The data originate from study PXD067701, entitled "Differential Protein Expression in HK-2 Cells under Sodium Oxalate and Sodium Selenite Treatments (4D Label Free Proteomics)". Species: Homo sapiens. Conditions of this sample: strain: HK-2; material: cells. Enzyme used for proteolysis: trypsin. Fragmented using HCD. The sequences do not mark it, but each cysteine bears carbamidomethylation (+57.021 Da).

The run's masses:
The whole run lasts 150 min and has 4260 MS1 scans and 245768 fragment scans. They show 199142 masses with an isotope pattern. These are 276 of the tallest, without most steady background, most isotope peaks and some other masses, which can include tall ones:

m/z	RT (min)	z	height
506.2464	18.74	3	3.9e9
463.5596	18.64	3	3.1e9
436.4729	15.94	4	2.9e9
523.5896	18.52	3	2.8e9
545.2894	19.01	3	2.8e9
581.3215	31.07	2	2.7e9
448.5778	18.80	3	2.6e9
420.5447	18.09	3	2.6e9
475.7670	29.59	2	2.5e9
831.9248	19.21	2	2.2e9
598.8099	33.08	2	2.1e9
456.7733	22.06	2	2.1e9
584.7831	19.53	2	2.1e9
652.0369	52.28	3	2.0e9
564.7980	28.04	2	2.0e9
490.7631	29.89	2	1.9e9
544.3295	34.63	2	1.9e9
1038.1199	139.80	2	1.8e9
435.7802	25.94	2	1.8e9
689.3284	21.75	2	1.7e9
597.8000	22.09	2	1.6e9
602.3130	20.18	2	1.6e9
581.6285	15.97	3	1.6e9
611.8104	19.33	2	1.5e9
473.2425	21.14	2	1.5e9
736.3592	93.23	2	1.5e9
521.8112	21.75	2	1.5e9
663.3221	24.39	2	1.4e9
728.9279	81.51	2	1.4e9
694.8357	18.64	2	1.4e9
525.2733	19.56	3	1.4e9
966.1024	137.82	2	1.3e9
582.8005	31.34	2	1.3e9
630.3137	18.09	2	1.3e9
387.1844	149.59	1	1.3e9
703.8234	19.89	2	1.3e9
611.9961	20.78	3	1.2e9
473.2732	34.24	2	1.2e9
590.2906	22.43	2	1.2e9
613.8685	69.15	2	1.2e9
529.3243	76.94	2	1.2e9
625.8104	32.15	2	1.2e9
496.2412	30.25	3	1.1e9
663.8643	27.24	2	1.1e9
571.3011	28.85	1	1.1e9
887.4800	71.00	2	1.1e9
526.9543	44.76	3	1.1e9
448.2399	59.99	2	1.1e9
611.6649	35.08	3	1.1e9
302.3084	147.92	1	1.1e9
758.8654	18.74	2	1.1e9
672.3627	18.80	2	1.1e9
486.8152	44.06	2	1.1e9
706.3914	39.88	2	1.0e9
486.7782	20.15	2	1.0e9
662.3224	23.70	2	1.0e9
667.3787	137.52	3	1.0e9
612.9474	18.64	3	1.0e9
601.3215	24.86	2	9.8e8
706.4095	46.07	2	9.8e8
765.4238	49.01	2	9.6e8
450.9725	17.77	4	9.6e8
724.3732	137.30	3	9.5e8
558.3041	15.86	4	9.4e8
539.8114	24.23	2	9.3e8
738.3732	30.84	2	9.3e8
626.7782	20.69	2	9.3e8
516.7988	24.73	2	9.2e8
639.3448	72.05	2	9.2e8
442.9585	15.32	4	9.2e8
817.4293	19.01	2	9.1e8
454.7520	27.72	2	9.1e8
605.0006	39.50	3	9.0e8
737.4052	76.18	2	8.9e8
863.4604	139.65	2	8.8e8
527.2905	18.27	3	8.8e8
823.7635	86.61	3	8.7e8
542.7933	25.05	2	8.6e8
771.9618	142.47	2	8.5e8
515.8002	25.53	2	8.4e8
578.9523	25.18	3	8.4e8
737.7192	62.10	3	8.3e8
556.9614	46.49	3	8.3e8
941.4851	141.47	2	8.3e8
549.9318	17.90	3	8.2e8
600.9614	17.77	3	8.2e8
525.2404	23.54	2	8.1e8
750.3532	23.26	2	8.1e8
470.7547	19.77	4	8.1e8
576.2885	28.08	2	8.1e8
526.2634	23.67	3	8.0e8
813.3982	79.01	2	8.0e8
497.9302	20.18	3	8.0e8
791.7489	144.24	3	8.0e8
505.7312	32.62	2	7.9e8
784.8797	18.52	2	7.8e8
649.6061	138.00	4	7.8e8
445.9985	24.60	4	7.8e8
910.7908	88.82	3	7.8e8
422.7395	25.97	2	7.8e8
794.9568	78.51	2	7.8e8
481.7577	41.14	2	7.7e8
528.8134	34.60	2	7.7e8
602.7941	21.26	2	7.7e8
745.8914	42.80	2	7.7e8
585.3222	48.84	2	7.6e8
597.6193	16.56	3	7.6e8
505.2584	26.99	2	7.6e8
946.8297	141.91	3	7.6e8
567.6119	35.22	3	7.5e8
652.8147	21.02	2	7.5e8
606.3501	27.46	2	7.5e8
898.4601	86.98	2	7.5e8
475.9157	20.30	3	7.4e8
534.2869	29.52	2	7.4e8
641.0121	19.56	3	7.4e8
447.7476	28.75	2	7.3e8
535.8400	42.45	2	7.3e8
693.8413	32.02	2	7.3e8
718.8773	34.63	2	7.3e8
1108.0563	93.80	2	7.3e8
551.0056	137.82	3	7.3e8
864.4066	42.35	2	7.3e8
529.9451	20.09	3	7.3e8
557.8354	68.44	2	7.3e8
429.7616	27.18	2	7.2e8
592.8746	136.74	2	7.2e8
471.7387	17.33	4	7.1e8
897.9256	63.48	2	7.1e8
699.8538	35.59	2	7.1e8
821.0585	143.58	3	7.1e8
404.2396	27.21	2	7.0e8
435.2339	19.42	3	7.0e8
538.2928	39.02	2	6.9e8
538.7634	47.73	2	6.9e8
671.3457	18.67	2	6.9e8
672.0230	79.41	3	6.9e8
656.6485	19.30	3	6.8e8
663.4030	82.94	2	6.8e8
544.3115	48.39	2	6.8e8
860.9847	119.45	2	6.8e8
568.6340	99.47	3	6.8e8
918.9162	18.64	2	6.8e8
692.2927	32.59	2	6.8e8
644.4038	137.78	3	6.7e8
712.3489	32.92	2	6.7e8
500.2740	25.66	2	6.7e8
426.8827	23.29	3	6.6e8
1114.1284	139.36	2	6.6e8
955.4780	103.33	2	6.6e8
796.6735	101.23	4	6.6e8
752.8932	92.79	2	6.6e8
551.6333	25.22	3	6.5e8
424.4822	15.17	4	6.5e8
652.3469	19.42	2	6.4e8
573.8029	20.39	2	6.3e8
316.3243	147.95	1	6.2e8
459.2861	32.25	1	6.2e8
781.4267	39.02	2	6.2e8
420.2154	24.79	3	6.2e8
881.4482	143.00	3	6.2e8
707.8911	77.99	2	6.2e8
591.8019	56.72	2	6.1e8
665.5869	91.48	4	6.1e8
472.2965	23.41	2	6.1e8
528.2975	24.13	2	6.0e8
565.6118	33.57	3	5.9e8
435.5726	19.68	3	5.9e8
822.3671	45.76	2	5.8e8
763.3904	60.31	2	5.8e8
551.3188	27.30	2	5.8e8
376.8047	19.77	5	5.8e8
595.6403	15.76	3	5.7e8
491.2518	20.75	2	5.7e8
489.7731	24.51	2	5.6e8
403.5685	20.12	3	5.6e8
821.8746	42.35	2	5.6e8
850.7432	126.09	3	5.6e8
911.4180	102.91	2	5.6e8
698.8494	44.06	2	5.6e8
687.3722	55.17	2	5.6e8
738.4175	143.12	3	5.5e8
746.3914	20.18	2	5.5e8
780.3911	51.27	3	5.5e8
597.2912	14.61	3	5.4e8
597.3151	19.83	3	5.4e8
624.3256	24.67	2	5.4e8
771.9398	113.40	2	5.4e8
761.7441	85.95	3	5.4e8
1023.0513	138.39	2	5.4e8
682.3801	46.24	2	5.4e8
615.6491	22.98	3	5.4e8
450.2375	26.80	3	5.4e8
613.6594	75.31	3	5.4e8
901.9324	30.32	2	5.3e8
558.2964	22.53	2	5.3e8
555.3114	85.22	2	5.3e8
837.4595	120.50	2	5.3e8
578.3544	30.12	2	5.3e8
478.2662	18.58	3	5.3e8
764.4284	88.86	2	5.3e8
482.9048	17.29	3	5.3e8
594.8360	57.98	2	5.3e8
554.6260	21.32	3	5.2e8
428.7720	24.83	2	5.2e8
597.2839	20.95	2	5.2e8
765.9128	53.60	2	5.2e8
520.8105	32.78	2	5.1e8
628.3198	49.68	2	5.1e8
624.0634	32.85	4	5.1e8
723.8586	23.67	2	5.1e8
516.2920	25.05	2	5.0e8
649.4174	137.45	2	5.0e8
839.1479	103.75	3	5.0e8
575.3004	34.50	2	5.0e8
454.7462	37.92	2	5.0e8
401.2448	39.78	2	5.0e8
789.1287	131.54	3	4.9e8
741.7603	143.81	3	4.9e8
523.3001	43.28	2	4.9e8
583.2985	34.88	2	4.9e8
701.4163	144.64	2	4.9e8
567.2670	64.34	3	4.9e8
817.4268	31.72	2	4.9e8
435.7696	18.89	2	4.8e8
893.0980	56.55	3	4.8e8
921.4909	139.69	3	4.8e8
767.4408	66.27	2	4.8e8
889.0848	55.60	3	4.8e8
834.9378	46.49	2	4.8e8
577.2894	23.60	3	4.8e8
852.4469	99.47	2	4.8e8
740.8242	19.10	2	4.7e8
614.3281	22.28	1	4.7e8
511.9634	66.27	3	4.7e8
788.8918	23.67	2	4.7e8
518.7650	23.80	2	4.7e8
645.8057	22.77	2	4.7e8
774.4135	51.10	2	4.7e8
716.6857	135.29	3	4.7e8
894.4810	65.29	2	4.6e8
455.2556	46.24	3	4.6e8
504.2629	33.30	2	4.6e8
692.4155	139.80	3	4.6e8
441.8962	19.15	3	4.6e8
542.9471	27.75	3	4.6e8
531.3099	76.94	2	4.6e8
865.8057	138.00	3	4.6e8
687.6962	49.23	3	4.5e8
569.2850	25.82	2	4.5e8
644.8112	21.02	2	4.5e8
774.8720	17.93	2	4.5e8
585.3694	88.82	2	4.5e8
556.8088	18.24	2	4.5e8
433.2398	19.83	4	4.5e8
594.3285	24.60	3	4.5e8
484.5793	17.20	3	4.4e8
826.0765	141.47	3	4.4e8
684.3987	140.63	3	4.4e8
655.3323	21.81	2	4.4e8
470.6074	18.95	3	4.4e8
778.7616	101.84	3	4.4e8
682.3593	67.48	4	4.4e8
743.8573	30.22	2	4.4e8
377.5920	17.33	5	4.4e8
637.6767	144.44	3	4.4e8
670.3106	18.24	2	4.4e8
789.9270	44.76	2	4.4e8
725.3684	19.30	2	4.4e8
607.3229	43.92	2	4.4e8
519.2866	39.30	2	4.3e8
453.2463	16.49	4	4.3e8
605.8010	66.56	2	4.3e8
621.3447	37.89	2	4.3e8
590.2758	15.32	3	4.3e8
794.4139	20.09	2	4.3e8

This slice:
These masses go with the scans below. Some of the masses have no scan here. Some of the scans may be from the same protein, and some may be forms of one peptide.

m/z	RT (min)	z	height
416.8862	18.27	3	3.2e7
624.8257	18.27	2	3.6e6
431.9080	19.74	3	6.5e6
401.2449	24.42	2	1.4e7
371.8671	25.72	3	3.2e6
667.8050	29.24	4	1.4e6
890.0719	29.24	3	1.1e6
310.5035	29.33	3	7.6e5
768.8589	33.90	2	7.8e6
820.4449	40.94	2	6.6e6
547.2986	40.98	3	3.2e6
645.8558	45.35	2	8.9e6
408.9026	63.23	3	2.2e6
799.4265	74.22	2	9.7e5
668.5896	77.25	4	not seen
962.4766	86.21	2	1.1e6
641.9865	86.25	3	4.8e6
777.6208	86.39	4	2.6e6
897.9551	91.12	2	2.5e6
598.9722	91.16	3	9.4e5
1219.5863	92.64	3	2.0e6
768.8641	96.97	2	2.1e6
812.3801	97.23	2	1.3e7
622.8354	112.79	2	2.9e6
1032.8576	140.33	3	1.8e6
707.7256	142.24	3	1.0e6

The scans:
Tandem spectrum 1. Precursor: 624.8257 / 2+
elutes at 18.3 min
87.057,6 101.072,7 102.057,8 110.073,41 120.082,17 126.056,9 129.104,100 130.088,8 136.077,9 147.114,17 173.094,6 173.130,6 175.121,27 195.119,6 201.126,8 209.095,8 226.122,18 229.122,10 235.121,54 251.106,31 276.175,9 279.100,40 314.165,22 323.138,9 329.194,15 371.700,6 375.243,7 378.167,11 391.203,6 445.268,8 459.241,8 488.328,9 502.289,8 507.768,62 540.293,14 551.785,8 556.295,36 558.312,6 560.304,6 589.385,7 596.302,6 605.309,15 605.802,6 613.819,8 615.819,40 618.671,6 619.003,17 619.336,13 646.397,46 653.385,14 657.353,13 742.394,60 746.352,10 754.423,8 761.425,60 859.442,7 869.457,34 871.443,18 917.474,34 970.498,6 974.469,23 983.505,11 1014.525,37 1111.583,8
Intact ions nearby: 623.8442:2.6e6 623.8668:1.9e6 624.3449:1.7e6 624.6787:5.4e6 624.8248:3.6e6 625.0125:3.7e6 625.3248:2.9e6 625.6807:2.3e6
Ions assigned: 175.121 y(1) +R; 560.304 y(4) +HFT; 657.353 y(5) +P; 917.474 y(7) +PY; 459.241 y(7)²⁺; 1014.525 y(8) +P; 507.768 y(8)²⁺; 1111.583 y(9) +P; 556.295 y(9)²⁺; 235.121 b(2) +HP; 314.165 b(3)-H2O; 615.819 precursor-H2O²⁺; 110.073 imm. H; 120.082 imm. F; 136.077 imm. Y
Rank 1: HPPPYPHFTR
Probability: 99%
Source protein: Scaffold attachment factor B2 (SAFB2, Q14151)

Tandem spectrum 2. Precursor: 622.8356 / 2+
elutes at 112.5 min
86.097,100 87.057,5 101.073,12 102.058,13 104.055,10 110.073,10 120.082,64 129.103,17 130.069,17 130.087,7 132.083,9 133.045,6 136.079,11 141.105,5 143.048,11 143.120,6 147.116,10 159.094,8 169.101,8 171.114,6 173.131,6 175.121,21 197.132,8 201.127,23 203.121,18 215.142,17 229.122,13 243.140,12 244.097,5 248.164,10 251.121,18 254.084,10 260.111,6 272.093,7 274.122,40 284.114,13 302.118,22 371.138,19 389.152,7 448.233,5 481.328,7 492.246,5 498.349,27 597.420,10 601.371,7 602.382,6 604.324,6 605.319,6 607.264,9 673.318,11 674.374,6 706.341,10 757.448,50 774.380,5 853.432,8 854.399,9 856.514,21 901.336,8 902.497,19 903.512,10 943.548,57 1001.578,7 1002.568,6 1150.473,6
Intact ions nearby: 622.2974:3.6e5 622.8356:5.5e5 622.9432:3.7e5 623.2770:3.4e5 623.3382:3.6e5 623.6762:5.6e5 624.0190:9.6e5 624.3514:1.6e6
Ions assigned: 175.121 y(1) +R; 498.349 y(4) +PLL; 597.420 y(5) +V; 757.448 y(6) +C; 856.514 y(7) +V; 943.548 y(8) +S; 302.118 b(2) +DW; 389.152 b(3) +S; 481.328 y(4)-NH3; 371.138 b(3)-H2O; 274.122 a(2); 197.132 internal VP; 260.111 internal VC; 86.097 imm. L/I; 133.045 imm. C(cam); 159.094 imm. W
Rank 1: DWSVCVPLLR
Probability: 99%
Source protein: Midasin (MDN1, Q9NU22)

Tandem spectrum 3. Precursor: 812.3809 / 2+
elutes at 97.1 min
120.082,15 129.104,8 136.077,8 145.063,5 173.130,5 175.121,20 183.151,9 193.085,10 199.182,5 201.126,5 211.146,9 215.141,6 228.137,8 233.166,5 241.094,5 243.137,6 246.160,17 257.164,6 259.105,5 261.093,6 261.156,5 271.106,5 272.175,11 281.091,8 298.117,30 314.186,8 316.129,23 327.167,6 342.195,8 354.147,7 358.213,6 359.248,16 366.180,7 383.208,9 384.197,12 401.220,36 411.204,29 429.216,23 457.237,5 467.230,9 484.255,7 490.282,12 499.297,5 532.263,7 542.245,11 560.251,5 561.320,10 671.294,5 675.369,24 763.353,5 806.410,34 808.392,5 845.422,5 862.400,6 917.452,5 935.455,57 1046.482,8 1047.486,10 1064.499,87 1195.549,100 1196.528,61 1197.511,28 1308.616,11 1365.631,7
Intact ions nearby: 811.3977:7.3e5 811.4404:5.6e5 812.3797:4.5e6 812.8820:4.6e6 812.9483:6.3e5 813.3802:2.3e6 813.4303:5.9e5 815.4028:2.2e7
Ions assigned: 175.121 y(1) +R; 246.160 y(2) +A; 359.248 y(3) +L; 490.282 y(4) +M; 561.320 y(5) +A; 675.369 y(6) +N; 806.410 y(7) +M; 935.455 y(8) +E; 1064.499 y(9) +E; 1195.549 y(10) +M; 1308.616 y(11) +L; 1365.631 y(12) +G; 145.063 b(2) +SG; 259.105 b(4) +GG; 316.129 b(5) +G; 429.216 b(6) +L; 560.251 b(7) +M; 917.452 y(8)-H2O; 1046.482 y(9)-H2O; 1047.486 y(9)-NH3; 241.094 b(4)-H2O; 298.117 b(5)-H2O; 411.204 b(6)-H2O; 542.245 b(7)-H2O; 671.294 b(8)-H2O; 401.220 a(6); 532.263 a(7); 228.137 internal GGL; 261.093 internal ME
Rank 1: SGGGGLMEEMNAMLAR
Probability: 99%
Source protein: Vasodilator-stimulated phosphoprotein (VASP, P50552)

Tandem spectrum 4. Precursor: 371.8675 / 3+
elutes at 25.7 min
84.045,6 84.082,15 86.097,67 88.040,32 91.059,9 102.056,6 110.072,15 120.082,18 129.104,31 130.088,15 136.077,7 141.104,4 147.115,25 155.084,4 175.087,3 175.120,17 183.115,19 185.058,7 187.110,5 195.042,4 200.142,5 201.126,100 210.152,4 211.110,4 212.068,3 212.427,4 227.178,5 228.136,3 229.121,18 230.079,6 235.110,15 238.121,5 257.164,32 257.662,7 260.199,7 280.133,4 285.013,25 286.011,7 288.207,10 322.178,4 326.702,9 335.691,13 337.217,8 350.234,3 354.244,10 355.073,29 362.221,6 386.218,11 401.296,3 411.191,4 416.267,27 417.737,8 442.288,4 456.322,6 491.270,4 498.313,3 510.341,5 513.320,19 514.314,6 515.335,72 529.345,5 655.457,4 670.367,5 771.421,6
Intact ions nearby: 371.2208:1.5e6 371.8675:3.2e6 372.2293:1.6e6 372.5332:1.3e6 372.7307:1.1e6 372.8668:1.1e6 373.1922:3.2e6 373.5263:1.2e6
Ions assigned: 147.115 y(1) +K; 260.199 y(2) +L; 510.341 y(4) +HL; 670.367 y(5) +C; 335.691 y(5)²⁺; 771.421 y(6) +T; 386.218 y(6)²⁺; 230.079 b(2) +DN; 129.104 y(1)-H2O; 130.088 y(1)-NH3; 491.270 y(8)-NH3²⁺; 212.068 b(2)-H2O; 88.040 a(1); 84.082 imm. K-NH3; 86.097 imm. L/I; 110.072 imm. H
Rank 1: DNLTCHLLK
Probability: 90%
Source protein: Midasin (MDN1, Q9NU22)

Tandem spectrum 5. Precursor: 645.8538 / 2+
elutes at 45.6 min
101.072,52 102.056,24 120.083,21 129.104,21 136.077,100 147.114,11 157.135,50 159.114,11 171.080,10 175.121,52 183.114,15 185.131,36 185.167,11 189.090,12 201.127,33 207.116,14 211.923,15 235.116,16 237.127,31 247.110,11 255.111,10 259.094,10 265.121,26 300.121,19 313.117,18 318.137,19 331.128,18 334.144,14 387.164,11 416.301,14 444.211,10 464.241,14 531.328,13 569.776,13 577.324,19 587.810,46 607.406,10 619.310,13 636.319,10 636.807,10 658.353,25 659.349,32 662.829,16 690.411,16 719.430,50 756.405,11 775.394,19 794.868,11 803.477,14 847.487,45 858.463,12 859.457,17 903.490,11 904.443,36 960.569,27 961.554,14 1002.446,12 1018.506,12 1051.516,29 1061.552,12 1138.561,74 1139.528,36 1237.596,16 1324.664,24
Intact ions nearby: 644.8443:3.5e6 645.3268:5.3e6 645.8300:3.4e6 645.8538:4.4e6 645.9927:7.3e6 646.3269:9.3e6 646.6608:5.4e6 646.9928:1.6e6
Ions assigned: 175.121 y(1) +R; 719.430 y(6); 847.487 y(7) +Q; 960.569 y(8) +L; 331.128 b(3) +DSQ; 444.211 b(4) +L; 313.117 b(3)-H2O; 101.072 imm. Q; 120.083 imm. F
Rank 1: DSQLQGQVLFR
Probability: 70%
Not ruled out: something else (confidence 30%)
Source protein: Midasin (MDN1, Q9NU22), if the peptide is right

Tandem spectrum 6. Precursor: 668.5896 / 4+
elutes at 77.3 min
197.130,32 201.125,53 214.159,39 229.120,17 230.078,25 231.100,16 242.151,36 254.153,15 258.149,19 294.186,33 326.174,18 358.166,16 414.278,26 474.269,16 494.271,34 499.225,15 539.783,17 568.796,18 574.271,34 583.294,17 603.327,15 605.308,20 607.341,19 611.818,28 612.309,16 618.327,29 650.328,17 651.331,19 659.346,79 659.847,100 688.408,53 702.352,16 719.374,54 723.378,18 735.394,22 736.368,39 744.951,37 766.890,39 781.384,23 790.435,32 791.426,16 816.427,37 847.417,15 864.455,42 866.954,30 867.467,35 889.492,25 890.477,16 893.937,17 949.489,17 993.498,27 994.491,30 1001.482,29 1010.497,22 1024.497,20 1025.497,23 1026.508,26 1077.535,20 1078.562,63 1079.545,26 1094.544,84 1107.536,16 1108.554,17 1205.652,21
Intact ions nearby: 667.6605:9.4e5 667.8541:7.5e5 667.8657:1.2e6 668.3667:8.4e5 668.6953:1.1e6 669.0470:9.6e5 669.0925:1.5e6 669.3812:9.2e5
Ions assigned: 618.327 y(5); 719.374 y(6) +T; 893.937 y(14)²⁺; 258.149 b(2) +EK; 702.352 y(6)-NH3; 867.467 b(8)-H2O
Rank 1: EKETLAVNYEKEEEFLTNELSR
Probability: 60%
Not ruled out: something else (confidence 40%)
Source protein: Coiled-coil domain-containing protein 6 (CCDC6, Q16204), if the peptide is right

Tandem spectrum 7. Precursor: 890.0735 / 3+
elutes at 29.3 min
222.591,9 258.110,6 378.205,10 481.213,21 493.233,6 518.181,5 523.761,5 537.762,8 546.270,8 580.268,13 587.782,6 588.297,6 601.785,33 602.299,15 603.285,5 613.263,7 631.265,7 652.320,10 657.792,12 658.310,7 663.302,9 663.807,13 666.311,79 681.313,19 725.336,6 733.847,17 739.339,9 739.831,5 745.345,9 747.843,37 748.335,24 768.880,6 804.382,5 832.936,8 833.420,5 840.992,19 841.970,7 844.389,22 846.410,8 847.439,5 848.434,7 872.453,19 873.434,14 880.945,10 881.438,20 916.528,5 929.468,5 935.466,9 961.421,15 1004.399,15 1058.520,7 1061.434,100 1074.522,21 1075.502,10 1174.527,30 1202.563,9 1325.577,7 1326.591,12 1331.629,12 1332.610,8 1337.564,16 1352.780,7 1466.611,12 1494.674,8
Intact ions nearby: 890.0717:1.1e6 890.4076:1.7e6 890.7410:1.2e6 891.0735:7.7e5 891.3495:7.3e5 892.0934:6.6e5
Ions assigned: 378.205 y(4); 493.233 y(5) +D; 580.268 y(6) +S; 681.313 y(7) +T; 844.389 y(8) +Y; 1004.399 y(9) +C; 1061.434 y(10) +G; 1174.527 y(11) +I; 1337.564 y(12) +Y; 1466.611 y(13) +E; 745.345 b(6); 846.410 b(7) +T; 961.421 b(8) +D; 481.213 b(8)²⁺; 1074.522 b(9) +I; 537.762 b(9)²⁺; 1202.563 b(10) +Q; 601.785 b(10)²⁺; 1331.629 b(11) +E; 666.311 b(11)²⁺; 1494.674 b(12) +Y; 747.843 b(12)²⁺; 804.382 b(13)²⁺ +I; 663.302 y(7)-H2O; 657.792 b(11)-NH3²⁺; 739.339 b(12)-NH3²⁺; 258.110 internal QE
Rank 1: INNHEHTDIQEYIGCYTSDSSGK
Probability: 99%
Source protein: Midasin (MDN1, Q9NU22)

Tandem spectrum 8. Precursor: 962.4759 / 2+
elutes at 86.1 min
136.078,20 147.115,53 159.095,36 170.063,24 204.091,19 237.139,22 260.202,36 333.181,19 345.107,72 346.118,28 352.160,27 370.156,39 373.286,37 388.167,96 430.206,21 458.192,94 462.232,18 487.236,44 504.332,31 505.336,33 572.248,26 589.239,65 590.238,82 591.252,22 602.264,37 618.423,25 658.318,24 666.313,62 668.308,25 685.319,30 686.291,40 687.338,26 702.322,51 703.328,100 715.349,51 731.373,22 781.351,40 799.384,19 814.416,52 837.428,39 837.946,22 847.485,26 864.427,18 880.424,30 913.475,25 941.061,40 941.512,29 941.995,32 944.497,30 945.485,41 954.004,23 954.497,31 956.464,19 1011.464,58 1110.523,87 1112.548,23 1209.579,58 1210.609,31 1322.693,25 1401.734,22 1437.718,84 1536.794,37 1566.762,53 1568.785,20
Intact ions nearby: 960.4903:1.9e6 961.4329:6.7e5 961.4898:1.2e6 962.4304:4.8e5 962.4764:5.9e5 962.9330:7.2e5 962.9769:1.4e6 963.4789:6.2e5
Ions assigned: 147.115 y(1) +K; 333.181 y(3) +GE; 462.232 y(4) +E; 666.313 y(6) +GF; 781.351 y(7) +D; 880.424 y(8) +V; 1011.464 y(9) +M; 1110.523 y(10) +V; 1209.579 y(11) +V; 1322.693 y(12) +L; 1437.718 y(13) +D; 1536.794 y(14) +V; 837.428 y(15)²⁺ +H; 388.167 b(3) +YSH; 487.236 b(4) +V; 602.264 b(5) +D; 715.349 b(6) +L; 814.416 b(7) +V; 913.475 b(8) +V; 658.318 b(12)²⁺; 370.156 b(3)-H2O; 136.078 imm. Y
Rank 1: YSHVDLVVMVDGFEGEK
Probability: 99%
Source protein: Serine--tRNA ligase, cytoplasmic (SARS1, P49591)

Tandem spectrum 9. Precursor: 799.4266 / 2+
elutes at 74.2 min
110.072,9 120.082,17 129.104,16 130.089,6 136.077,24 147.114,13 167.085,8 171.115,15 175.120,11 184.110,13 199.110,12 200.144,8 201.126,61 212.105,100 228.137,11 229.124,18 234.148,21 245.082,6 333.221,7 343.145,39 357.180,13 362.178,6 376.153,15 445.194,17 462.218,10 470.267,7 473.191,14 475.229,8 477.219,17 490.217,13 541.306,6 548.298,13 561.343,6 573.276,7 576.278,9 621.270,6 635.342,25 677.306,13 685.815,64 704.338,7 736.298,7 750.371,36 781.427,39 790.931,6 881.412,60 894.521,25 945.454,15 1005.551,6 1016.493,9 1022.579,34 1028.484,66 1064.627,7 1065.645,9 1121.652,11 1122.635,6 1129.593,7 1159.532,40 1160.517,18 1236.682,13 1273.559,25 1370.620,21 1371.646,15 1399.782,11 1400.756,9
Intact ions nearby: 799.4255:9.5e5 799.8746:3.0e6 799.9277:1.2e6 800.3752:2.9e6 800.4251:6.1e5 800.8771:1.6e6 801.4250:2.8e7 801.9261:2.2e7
Ions assigned: 175.120 y(1) +R; 561.343 y(5); 781.427 y(7) +GY; 894.521 y(8) +L; 1022.579 y(9) +Q; 1121.652 y(10) +V; 1236.682 y(11) +D; 199.110 b(2) +TP; 362.178 b(3) +Y; 576.278 b(5) +DV; 704.338 b(6) +Q; 1005.551 y(9)-NH3; 171.115 a(2); 136.077 imm. Y
Rank 1: TPYDVQLGYSVLSR
Probability: 99%
Source protein: Midasin (MDN1, Q9NU22)

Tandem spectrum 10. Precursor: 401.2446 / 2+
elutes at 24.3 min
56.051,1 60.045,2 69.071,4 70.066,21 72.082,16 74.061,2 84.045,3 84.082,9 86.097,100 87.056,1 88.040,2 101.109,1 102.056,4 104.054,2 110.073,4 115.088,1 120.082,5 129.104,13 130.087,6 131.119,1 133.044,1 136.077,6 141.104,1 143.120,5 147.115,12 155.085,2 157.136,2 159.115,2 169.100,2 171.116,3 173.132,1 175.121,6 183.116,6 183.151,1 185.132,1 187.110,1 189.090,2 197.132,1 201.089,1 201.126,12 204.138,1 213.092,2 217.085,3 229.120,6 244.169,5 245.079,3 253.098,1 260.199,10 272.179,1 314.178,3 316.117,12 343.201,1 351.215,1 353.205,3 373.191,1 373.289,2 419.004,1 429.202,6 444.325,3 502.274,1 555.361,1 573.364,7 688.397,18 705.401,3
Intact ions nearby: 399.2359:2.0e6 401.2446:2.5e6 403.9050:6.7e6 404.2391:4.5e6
Ions assigned: 147.115 y(1) +K; 260.199 y(2) +L; 373.289 y(3) +I; 444.325 y(4) +A; 573.364 y(5) +E; 688.397 y(6) +D; 229.120 b(2) +ID; 429.202 b(4) +EA; 129.104 y(1)-H2O; 130.087 y(1)-NH3; 555.361 y(5)-H2O; 201.126 a(2); 157.136 internal AI-CO; 185.132 internal AI; 201.089 internal EA; 217.085 internal DE-CO; 245.079 internal DE; 316.117 internal DEA; 84.045 imm. E-H2O; 84.082 imm. K-NH3; 86.097 imm. L/I; 88.040 imm. D; 101.109 imm. K; 102.056 imm. E
Rank 1: IDEAILK
Probability: 99%
Source protein: Serine--tRNA ligase, cytoplasmic (SARS1, P49591)

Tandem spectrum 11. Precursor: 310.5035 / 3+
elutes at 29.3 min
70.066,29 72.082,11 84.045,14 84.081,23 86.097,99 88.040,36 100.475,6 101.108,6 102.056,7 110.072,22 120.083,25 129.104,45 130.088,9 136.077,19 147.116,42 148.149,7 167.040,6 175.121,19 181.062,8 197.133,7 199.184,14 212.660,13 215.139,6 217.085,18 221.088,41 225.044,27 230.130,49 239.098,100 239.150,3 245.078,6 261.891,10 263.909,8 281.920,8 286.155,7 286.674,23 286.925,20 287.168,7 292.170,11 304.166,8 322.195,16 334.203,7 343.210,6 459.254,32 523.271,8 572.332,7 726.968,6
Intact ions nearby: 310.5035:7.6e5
Ions assigned: 175.121 y(1) +R; 322.195 y(2) +F; 459.254 y(3) +H; 230.130 y(3)²⁺; 572.332 y(4) +I; 286.674 y(4)²⁺; 343.210 y(5)²⁺ +L; 245.078 b(2) +DE; 88.040 a(1); 217.085 a(2); 84.045 imm. E-H2O; 86.097 imm. L/I; 102.056 imm. E; 110.072 imm. H; 120.083 imm. F
Rank 1: DELIHFR
Probability: 90%
Source protein: Midasin (MDN1, Q9NU22)

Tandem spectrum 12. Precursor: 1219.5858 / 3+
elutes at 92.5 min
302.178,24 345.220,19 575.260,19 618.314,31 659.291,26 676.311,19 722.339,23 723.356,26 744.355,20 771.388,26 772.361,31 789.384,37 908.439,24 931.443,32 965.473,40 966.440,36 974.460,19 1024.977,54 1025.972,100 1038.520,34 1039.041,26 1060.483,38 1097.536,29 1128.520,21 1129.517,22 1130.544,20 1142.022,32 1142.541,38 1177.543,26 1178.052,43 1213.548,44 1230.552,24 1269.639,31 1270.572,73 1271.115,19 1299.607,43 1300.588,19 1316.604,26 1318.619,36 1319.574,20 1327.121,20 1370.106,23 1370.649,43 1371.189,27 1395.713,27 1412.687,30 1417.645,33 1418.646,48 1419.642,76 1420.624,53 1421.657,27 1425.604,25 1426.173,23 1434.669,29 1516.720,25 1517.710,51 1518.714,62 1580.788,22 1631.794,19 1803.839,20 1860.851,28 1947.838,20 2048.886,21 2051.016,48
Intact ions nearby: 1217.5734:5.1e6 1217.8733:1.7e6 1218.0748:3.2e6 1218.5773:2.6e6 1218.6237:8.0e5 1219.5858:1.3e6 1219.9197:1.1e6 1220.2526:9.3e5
Ions assigned: 345.220 y(3) +TPK; 618.314 y(6) +GSE; 1097.536 y(10); 1299.607 y(12) +SD; 1412.687 y(13) +L; 1803.839 y(16) +PMY; 1860.851 y(17) +G; 1947.838 y(18) +S; 974.460 y(18)²⁺; 2048.886 y(19) +T; 1024.977 y(19)²⁺; 1060.483 y(20)²⁺ +A; 1142.022 y(21)²⁺ +Y; 1177.543 y(22)²⁺ +A; 1270.572 y(24)²⁺ +N(deam)A; 1327.121 y(25)²⁺ +L; 1370.649 y(26)²⁺ +S; 1434.669 y(27)²⁺ +Q; 302.178 b(3) +TLS; 676.311 b(6) +MEN; 789.384 b(7) +I; 1318.619 y(25)-NH3²⁺; 1426.173 y(27)-NH3²⁺; 771.388 b(7)-H2O; 772.361 b(7)-NH3; 1213.548 precursor-H2O³⁺; 1178.052 y(22)²⁺ M+1
Rank 1: TLSMENIQSLN(deam)AAYATSGPMYLSDHENVGSETPK
Probability: 75%
Not ruled out: something else (confidence 25%)
Source protein: ELKS/Rab6-interacting/CAST family member 1 (ERC1, Q8IUD2), if the peptide is right

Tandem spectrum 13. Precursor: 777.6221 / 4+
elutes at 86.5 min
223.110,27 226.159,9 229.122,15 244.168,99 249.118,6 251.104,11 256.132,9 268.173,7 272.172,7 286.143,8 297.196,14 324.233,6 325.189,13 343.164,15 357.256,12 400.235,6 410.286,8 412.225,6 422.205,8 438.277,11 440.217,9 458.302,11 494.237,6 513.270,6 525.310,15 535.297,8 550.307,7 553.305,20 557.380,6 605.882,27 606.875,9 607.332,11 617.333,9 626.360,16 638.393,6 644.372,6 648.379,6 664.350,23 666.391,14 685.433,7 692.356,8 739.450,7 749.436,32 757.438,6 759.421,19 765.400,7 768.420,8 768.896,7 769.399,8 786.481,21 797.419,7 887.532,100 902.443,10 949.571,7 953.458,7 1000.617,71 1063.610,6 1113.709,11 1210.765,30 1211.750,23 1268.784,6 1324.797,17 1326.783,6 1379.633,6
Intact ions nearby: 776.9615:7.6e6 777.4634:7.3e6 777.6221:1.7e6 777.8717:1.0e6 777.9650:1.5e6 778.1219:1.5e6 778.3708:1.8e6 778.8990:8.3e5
Ions assigned: 272.172 y(2) +PR; 1379.633 y(11); 251.104 b(2) +SY; 223.110 a(2)
Rank 1: SYADQSTLHAEDPLSITFMDQHNFSPR
Probability: 60%
Not ruled out: something else (confidence 40%)
Source protein: Receptor-type tyrosine-protein phosphatase kappa (PTPRK, Q15262), if the peptide is right

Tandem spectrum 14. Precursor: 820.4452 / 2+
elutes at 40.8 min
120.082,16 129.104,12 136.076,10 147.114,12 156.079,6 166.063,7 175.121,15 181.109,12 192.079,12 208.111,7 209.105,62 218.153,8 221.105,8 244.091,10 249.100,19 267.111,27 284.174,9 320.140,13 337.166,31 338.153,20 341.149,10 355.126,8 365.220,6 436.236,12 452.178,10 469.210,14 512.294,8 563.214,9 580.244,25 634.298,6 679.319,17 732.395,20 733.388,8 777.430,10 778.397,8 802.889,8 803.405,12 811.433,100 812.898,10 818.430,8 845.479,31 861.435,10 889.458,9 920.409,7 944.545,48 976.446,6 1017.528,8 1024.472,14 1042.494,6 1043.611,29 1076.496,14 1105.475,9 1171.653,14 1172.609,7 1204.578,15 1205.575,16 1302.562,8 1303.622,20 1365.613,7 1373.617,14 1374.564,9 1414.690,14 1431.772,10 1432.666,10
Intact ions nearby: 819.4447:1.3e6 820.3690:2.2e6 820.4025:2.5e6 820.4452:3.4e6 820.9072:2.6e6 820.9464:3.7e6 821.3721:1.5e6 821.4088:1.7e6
Ions assigned: 175.121 y(1) +R; 732.395 y(6); 845.479 y(7) +I; 944.545 y(8) +V; 1043.611 y(9) +V; 341.149 b(3) +QPD; 469.210 b(4) +Q; 208.111 b(2)-H2O; 452.178 b(4)-NH3; 580.244 b(5)-NH3; 679.319 b(6)-NH3; 811.433 precursor-H2O²⁺
Rank 1: QPDQQVVINCAIVR
Probability: 99%
Source protein: Vasodilator-stimulated phosphoprotein (VASP, P50552)

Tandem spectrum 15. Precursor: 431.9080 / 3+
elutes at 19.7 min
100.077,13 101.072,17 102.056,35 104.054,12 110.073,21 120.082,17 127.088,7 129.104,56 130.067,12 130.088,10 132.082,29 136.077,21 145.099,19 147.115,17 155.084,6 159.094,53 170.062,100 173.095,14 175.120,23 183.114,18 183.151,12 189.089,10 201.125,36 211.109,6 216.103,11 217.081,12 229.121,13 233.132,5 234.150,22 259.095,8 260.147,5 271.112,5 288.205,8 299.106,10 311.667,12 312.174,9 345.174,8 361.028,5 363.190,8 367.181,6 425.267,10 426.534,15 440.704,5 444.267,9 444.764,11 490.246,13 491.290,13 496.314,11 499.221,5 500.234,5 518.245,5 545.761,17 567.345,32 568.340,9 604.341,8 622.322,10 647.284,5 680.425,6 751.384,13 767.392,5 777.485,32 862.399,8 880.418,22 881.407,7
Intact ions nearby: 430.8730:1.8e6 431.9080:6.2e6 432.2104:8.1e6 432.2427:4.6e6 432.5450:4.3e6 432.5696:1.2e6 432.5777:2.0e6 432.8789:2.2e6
Ions assigned: 175.120 y(1) +R; 312.174 y(2) +H; 425.267 y(3) +L; 496.314 y(4) +A; 567.345 y(5) +A; 680.425 y(6) +I; 777.485 y(7) +P; 173.095 b(2) +AT; 444.764 y(8)-NH3²⁺; 155.084 b(2)-H2O; 499.221 b(5)-H2O; 145.099 a(2); 101.072 imm. Q; 102.056 imm. E; 110.073 imm. H
Rank 1: ATSEQPIAALHR
Probability: 99%
Source protein: Serine--tRNA ligase, cytoplasmic (SARS1, P49591)

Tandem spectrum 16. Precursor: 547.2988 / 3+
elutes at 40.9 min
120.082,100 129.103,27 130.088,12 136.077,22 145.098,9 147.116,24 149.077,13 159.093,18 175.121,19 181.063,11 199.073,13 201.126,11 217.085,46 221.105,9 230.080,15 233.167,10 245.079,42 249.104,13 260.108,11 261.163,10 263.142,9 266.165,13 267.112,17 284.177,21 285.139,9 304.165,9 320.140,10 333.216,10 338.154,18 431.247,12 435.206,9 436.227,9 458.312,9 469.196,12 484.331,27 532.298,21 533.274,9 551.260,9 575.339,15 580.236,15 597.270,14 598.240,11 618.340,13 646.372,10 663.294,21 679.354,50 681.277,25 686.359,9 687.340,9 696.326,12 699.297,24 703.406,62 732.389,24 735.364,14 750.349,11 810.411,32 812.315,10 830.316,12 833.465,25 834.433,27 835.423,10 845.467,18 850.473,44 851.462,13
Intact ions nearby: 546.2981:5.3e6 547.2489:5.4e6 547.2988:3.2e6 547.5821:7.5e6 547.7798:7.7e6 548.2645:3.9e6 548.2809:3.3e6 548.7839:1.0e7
Same neutral mass as scan 14, in a different charge state and at about the same time. Recurring here: that scan's y(1), y(6) and y(7).
Ions assigned: 175.121 y(1) +R; 458.312 y(4) +AIV; 618.340 y(5) +C; 732.389 y(6) +N; 845.467 y(7) +I; 469.196 b(4); 597.270 b(5) +Q; 696.326 b(6) +V; 580.236 b(5)-NH3
Rank 1: QPDQQVVINCAIVR
Probability: 90%
Source protein: Vasodilator-stimulated phosphoprotein (VASP, P50552)

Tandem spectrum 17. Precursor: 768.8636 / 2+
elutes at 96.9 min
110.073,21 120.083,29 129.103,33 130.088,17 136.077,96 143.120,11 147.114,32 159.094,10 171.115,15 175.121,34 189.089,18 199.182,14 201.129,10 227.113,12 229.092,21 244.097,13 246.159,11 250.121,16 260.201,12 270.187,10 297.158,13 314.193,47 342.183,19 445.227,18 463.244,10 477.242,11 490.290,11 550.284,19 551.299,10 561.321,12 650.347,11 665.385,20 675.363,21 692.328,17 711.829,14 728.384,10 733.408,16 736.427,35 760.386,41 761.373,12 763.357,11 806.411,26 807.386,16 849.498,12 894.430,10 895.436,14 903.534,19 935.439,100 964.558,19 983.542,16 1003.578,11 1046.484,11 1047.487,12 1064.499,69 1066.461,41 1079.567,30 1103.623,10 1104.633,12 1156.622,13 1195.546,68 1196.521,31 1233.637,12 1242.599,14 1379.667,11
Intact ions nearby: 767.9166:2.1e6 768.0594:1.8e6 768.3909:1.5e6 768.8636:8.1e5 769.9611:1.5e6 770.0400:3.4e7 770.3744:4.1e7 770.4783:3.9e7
Against scan 3, the neutral mass is about 87.03 Da lighter. The peaks in common include that scan's y(2), y(4), y(5), y(6), y(7), y(8), y(9) and y(10). Moved by the same mass: that scan's b(5) to 229.092 (b(4) here), b(6) to 342.183 (b(5) here).
Ions assigned: 175.121 y(1) +R; 246.159 y(2) +A; 490.290 y(4) +ML; 561.321 y(5) +A; 675.363 y(6) +N; 806.411 y(7) +M; 935.439 y(8) +E; 1064.499 y(9) +E; 1195.546 y(10) +M; 711.829 y(13)²⁺ +GGL; 229.092 b(4); 342.183 b(5) +L; 1046.484 y(9)-H2O; 1047.487 y(9)-NH3
Rank 1: GGGGLMEEMNAMLAR
Probability: 99%
Source protein: Vasodilator-stimulated phosphoprotein (VASP, P50552)

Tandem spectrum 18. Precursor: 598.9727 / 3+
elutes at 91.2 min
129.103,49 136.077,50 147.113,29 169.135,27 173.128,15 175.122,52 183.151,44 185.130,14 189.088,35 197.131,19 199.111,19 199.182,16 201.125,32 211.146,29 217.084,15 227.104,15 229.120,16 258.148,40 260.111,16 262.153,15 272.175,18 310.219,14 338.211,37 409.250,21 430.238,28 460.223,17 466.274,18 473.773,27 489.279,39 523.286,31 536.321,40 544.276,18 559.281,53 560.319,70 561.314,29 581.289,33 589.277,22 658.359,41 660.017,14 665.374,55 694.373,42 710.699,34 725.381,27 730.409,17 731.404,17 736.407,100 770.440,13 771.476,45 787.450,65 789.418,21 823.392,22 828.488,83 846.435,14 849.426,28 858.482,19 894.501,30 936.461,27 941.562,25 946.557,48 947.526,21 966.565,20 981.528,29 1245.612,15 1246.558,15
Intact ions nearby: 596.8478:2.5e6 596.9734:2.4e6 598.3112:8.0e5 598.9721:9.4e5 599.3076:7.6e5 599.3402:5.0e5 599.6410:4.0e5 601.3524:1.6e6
Ions assigned: 175.122 y(1) +R; 536.321 y(4) +YVV; 665.374 y(5) +E; 736.407 y(6) +A; 946.557 y(8) +PL; 473.773 y(8)²⁺; 201.125 b(2) +VT; 460.223 b(4) +CV; 589.277 b(5) +E; 173.128 a(2); 136.077 imm. Y
Rank 1: VTCVEMEPLAEYVVR
Probability: 99%
Source protein: Receptor-type tyrosine-protein phosphatase kappa (PTPRK, Q15262)

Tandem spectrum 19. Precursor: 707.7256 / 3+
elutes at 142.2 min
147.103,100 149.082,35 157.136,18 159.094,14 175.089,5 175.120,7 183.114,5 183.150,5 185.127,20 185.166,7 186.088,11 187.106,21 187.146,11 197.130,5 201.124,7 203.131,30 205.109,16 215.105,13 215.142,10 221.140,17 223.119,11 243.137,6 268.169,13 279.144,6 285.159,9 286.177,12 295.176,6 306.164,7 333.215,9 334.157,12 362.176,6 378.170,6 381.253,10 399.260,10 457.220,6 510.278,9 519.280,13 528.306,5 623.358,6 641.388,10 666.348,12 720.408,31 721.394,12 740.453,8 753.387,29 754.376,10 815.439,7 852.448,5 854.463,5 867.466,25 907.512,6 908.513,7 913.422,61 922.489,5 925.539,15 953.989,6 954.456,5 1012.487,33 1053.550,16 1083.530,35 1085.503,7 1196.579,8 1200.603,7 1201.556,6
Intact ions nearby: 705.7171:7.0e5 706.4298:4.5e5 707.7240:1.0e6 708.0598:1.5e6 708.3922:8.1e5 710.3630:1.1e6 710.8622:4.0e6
Ions assigned: 333.215 y(3) +SVK; 519.280 y(5) +GE; 666.348 y(6) +F; 753.387 y(7) +S; 913.422 y(8) +C; 1012.487 y(9) +V; 1083.530 y(10) +A; 1196.579 y(11) +I; 185.127 b(2) +AL; 286.177 b(3) +T; 399.260 b(4) +L; 641.388 b(6) +LE; 740.453 b(7) +V; 925.539 b(9) +GQ; 223.119 y(4)-NH3²⁺; 268.169 b(3)-H2O; 381.253 b(4)-H2O; 907.512 b(9)-H2O; 908.513 b(9)-NH3; 157.136 a(2); 285.159 internal VGQ
Rank 1: ALTLLEVGQIAVCSFGESVK
Probability: 99%
Source protein: Midasin (MDN1, Q9NU22)

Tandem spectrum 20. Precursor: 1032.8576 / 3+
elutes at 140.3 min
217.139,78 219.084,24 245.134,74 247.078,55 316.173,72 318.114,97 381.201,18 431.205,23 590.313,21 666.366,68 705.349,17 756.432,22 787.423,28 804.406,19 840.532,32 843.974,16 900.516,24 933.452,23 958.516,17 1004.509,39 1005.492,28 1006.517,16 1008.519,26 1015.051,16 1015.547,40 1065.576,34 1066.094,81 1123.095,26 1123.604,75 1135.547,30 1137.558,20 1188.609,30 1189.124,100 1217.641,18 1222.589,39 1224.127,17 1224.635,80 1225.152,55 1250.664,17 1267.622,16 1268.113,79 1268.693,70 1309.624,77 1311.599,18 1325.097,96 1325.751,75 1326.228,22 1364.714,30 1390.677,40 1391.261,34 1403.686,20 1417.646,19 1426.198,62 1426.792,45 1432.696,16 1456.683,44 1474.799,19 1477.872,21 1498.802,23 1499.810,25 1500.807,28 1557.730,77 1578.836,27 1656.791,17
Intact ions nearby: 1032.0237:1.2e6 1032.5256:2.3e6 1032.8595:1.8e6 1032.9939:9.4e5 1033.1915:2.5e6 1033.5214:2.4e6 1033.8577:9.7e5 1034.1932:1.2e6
Ions assigned: 840.532 y(6); 1015.051 y(17)²⁺; 1065.576 y(18)²⁺ +T; 1123.095 y(19)²⁺ +D; 1188.609 y(20)²⁺ +M; 1224.127 y(21)²⁺ +A; 1390.677 y(24)²⁺ +MN(deam)S; 1426.198 y(25)²⁺ +A; 245.134 b(2) +IM; 316.173 b(3) +A; 1498.802 y(12)-NH3; 217.139 a(2); 318.114 internal AMN(deam); 1015.547 y(17)²⁺ M+1; 1123.604 y(19)²⁺ M+1; 1224.635 y(21)²⁺ M+1; 1499.810 y(12)-NH3 M+1; 1500.807 y(12)-NH3 M+2
Rank 1: IMAMN(deam)SAMDTTELLGGFEQVDLIRPWR picked at isotope +1
Probability: 85%
Not ruled out: something else (confidence 15%)
Source protein: Midasin (MDN1, Q9NU22)

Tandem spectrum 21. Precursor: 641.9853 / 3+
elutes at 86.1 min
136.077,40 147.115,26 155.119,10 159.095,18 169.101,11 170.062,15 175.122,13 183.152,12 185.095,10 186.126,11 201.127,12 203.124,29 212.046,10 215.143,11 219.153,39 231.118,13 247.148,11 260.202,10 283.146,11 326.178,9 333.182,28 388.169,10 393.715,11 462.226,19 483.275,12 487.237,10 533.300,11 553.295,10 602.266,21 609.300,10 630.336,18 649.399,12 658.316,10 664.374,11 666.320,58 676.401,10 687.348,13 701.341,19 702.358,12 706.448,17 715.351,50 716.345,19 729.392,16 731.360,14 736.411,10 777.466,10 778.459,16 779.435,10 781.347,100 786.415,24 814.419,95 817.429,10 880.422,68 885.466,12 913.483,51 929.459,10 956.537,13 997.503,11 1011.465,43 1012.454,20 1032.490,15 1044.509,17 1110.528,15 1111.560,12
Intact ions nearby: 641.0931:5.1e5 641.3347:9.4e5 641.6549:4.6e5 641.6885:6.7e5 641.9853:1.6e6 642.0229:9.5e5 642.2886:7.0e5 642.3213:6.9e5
The same neutral mass as scan 8, at another charge and at about the same time. Shared peaks include that scan's y(1), y(3), y(4), y(6), y(7), y(8), y(9) and y(10).
Ions assigned: 147.115 y(1) +K; 333.182 y(3) +GE; 462.226 y(4) +E; 609.300 y(5) +F; 666.320 y(6) +G; 781.347 y(7) +D; 880.422 y(8) +V; 1011.465 y(9) +M; 1110.528 y(10) +V; 388.169 b(3) +YSH; 487.237 b(4) +V; 602.266 b(5) +D; 715.351 b(6) +L; 814.419 b(7) +V; 913.483 b(8) +V; 203.124 internal VM-CO; 231.118 internal VM; 136.077 imm. Y
Rank 1: YSHVDLVVMVDGFEGEK
Probability: 99%
Source protein: Serine--tRNA ligase, cytoplasmic (SARS1, P49591)

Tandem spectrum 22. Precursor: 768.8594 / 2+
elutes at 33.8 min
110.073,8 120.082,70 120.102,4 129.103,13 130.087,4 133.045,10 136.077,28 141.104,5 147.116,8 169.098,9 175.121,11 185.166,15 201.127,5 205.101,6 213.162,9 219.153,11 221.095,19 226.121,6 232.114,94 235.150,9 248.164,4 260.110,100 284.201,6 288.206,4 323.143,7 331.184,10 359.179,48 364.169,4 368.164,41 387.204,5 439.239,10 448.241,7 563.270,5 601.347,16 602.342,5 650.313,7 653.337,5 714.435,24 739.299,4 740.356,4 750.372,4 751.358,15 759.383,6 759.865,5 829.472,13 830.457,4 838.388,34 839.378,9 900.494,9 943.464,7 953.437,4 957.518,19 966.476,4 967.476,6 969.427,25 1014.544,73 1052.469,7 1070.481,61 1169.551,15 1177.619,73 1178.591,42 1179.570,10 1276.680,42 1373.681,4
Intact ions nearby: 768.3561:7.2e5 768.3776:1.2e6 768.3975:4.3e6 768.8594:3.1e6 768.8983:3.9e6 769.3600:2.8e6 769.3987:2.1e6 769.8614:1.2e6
Ions assigned: 147.116 y(1) +K; 248.164 y(2) +T; 448.241 y(4) +EA; 563.270 y(5) +D; 650.313 y(6) +S; 751.358 y(7) +T; 838.388 y(8) +S; 969.427 y(9) +M; 1070.481 y(10) +T; 1169.551 y(11) +V; 221.095 b(2) +YG; 368.164 b(3) +F; 129.103 y(1)-H2O; 130.087 y(1)-NH3; 1052.469 y(10)-H2O; 120.082 imm. F; 136.077 imm. Y
Rank 1: YGFVTMSTSDEATK
Probability: 99%
Source protein: Scaffold attachment factor B2 (SAFB2, Q14151)

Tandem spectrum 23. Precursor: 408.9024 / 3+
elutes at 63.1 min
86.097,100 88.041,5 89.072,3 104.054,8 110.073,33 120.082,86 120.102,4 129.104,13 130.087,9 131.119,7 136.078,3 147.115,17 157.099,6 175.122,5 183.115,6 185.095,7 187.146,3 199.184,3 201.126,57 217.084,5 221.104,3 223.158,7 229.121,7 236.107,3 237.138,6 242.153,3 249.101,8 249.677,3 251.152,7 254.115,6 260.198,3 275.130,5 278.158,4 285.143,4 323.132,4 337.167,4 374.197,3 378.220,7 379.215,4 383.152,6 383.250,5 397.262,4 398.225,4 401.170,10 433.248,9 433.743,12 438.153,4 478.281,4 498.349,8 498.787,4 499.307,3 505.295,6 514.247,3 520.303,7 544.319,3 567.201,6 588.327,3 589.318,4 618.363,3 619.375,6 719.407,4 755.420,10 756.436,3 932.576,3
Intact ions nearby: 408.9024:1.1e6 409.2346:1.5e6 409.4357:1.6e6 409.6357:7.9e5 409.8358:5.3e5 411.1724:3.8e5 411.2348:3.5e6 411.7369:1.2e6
Ions assigned: 147.115 y(1) +K; 278.158 y(2) +M; 505.295 y(4) +NL; 618.363 y(5) +I; 755.420 y(6) +H; 378.220 y(6)²⁺; 498.787 y(8)²⁺ +LQ; 229.121 b(2) +DL; 129.104 y(1)-H2O; 130.087 y(1)-NH3; 433.743 y(7)-NH3²⁺; 589.318 b(5)-H2O; 88.041 a(1); 201.126 a(2); 223.158 internal HI-CO; 242.153 internal LQ; 251.152 internal HI; 379.215 internal LQH; 478.281 internal HINL; 86.097 imm. L/I; 104.054 imm. M; 110.073 imm. H
Rank 1: DLLQHINLMK
Probability: 65%
Not ruled out: something else (confidence 35%)
Source protein: Receptor-type tyrosine-protein phosphatase kappa (PTPRK, Q15262), if the peptide is right

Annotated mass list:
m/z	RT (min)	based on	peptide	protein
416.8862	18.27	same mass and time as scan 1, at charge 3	HPPPYPHFTR	SAFB2
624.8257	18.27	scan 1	HPPPYPHFTR	SAFB2
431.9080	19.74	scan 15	ATSEQPIAALHR	SARS1
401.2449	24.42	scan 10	IDEAILK	SARS1
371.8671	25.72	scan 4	DNLTCHLLK	MDN1
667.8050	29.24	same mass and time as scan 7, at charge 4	INNHEHTDIQEYIGCYTSDSSGK	MDN1
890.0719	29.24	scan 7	INNHEHTDIQEYIGCYTSDSSGK	MDN1
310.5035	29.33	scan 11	DELIHFR	MDN1
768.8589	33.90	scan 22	YGFVTMSTSDEATK	SAFB2
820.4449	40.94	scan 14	QPDQQVVINCAIVR	VASP
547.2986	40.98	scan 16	QPDQQVVINCAIVR	VASP
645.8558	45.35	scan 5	DSQLQGQVLFR (uncertain)	MDN1, if the peptide is right
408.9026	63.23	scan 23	DLLQHINLMK (uncertain)	PTPRK, if the peptide is right
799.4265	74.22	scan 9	TPYDVQLGYSVLSR	MDN1
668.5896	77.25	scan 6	EKETLAVNYEKEEEFLTNELSR (uncertain)	CCDC6, if the peptide is right
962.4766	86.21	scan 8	YSHVDLVVMVDGFEGEK	SARS1
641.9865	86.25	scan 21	YSHVDLVVMVDGFEGEK	SARS1
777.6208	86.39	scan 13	SYADQSTLHAEDPLSITFMDQHNFSPR (uncertain)	PTPRK, if the peptide is right
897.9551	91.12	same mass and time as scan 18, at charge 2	VTCVEMEPLAEYVVR	PTPRK
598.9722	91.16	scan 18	VTCVEMEPLAEYVVR	PTPRK
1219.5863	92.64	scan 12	TLSMENIQSLN(deam)AAYATSGPMYLSDHENVGSETPK (uncertain)	ERC1, if the peptide is right
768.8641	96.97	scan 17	GGGGLMEEMNAMLAR	VASP
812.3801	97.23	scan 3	SGGGGLMEEMNAMLAR	VASP
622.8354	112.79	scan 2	DWSVCVPLLR	MDN1
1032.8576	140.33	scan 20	IMAMN(deam)SAMDTTELLGGFEQVDLIRPWR picked at isotope +1	MDN1
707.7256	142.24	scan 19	ALTLLEVGQIAVCSFGESVK	MDN1

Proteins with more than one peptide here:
- Scans 1 and 22: 2 peptides of Scaffold attachment factor B2 (SAFB2, Q14151). These scans cover residues 450-463 and 942-951 of its 953 residues.
- Scans 2, 4, 7, 9, 11, 19 and 20: 7 peptides of Midasin (MDN1, Q9NU22). These scans cover residues 168-177, 213-219, 1108-1130, 2014-2027, 2089-2115, 3304-3312 and 5414-5433 of its 5596 residues. Scan 5 may belong here too.
- Scans 3, 14, 16 and 17: 3 peptides of Vasodilator-stimulated phosphoprotein (VASP, P50552). These scans cover residues 55-68 and 258-273 of its 380 residues.
- Scans 8, 10, 15 and 21: 3 peptides of Serine--tRNA ligase, cytoplasmic (SARS1, P49591). These scans cover residues 110-116, 168-184 and 270-281 of its 514 residues.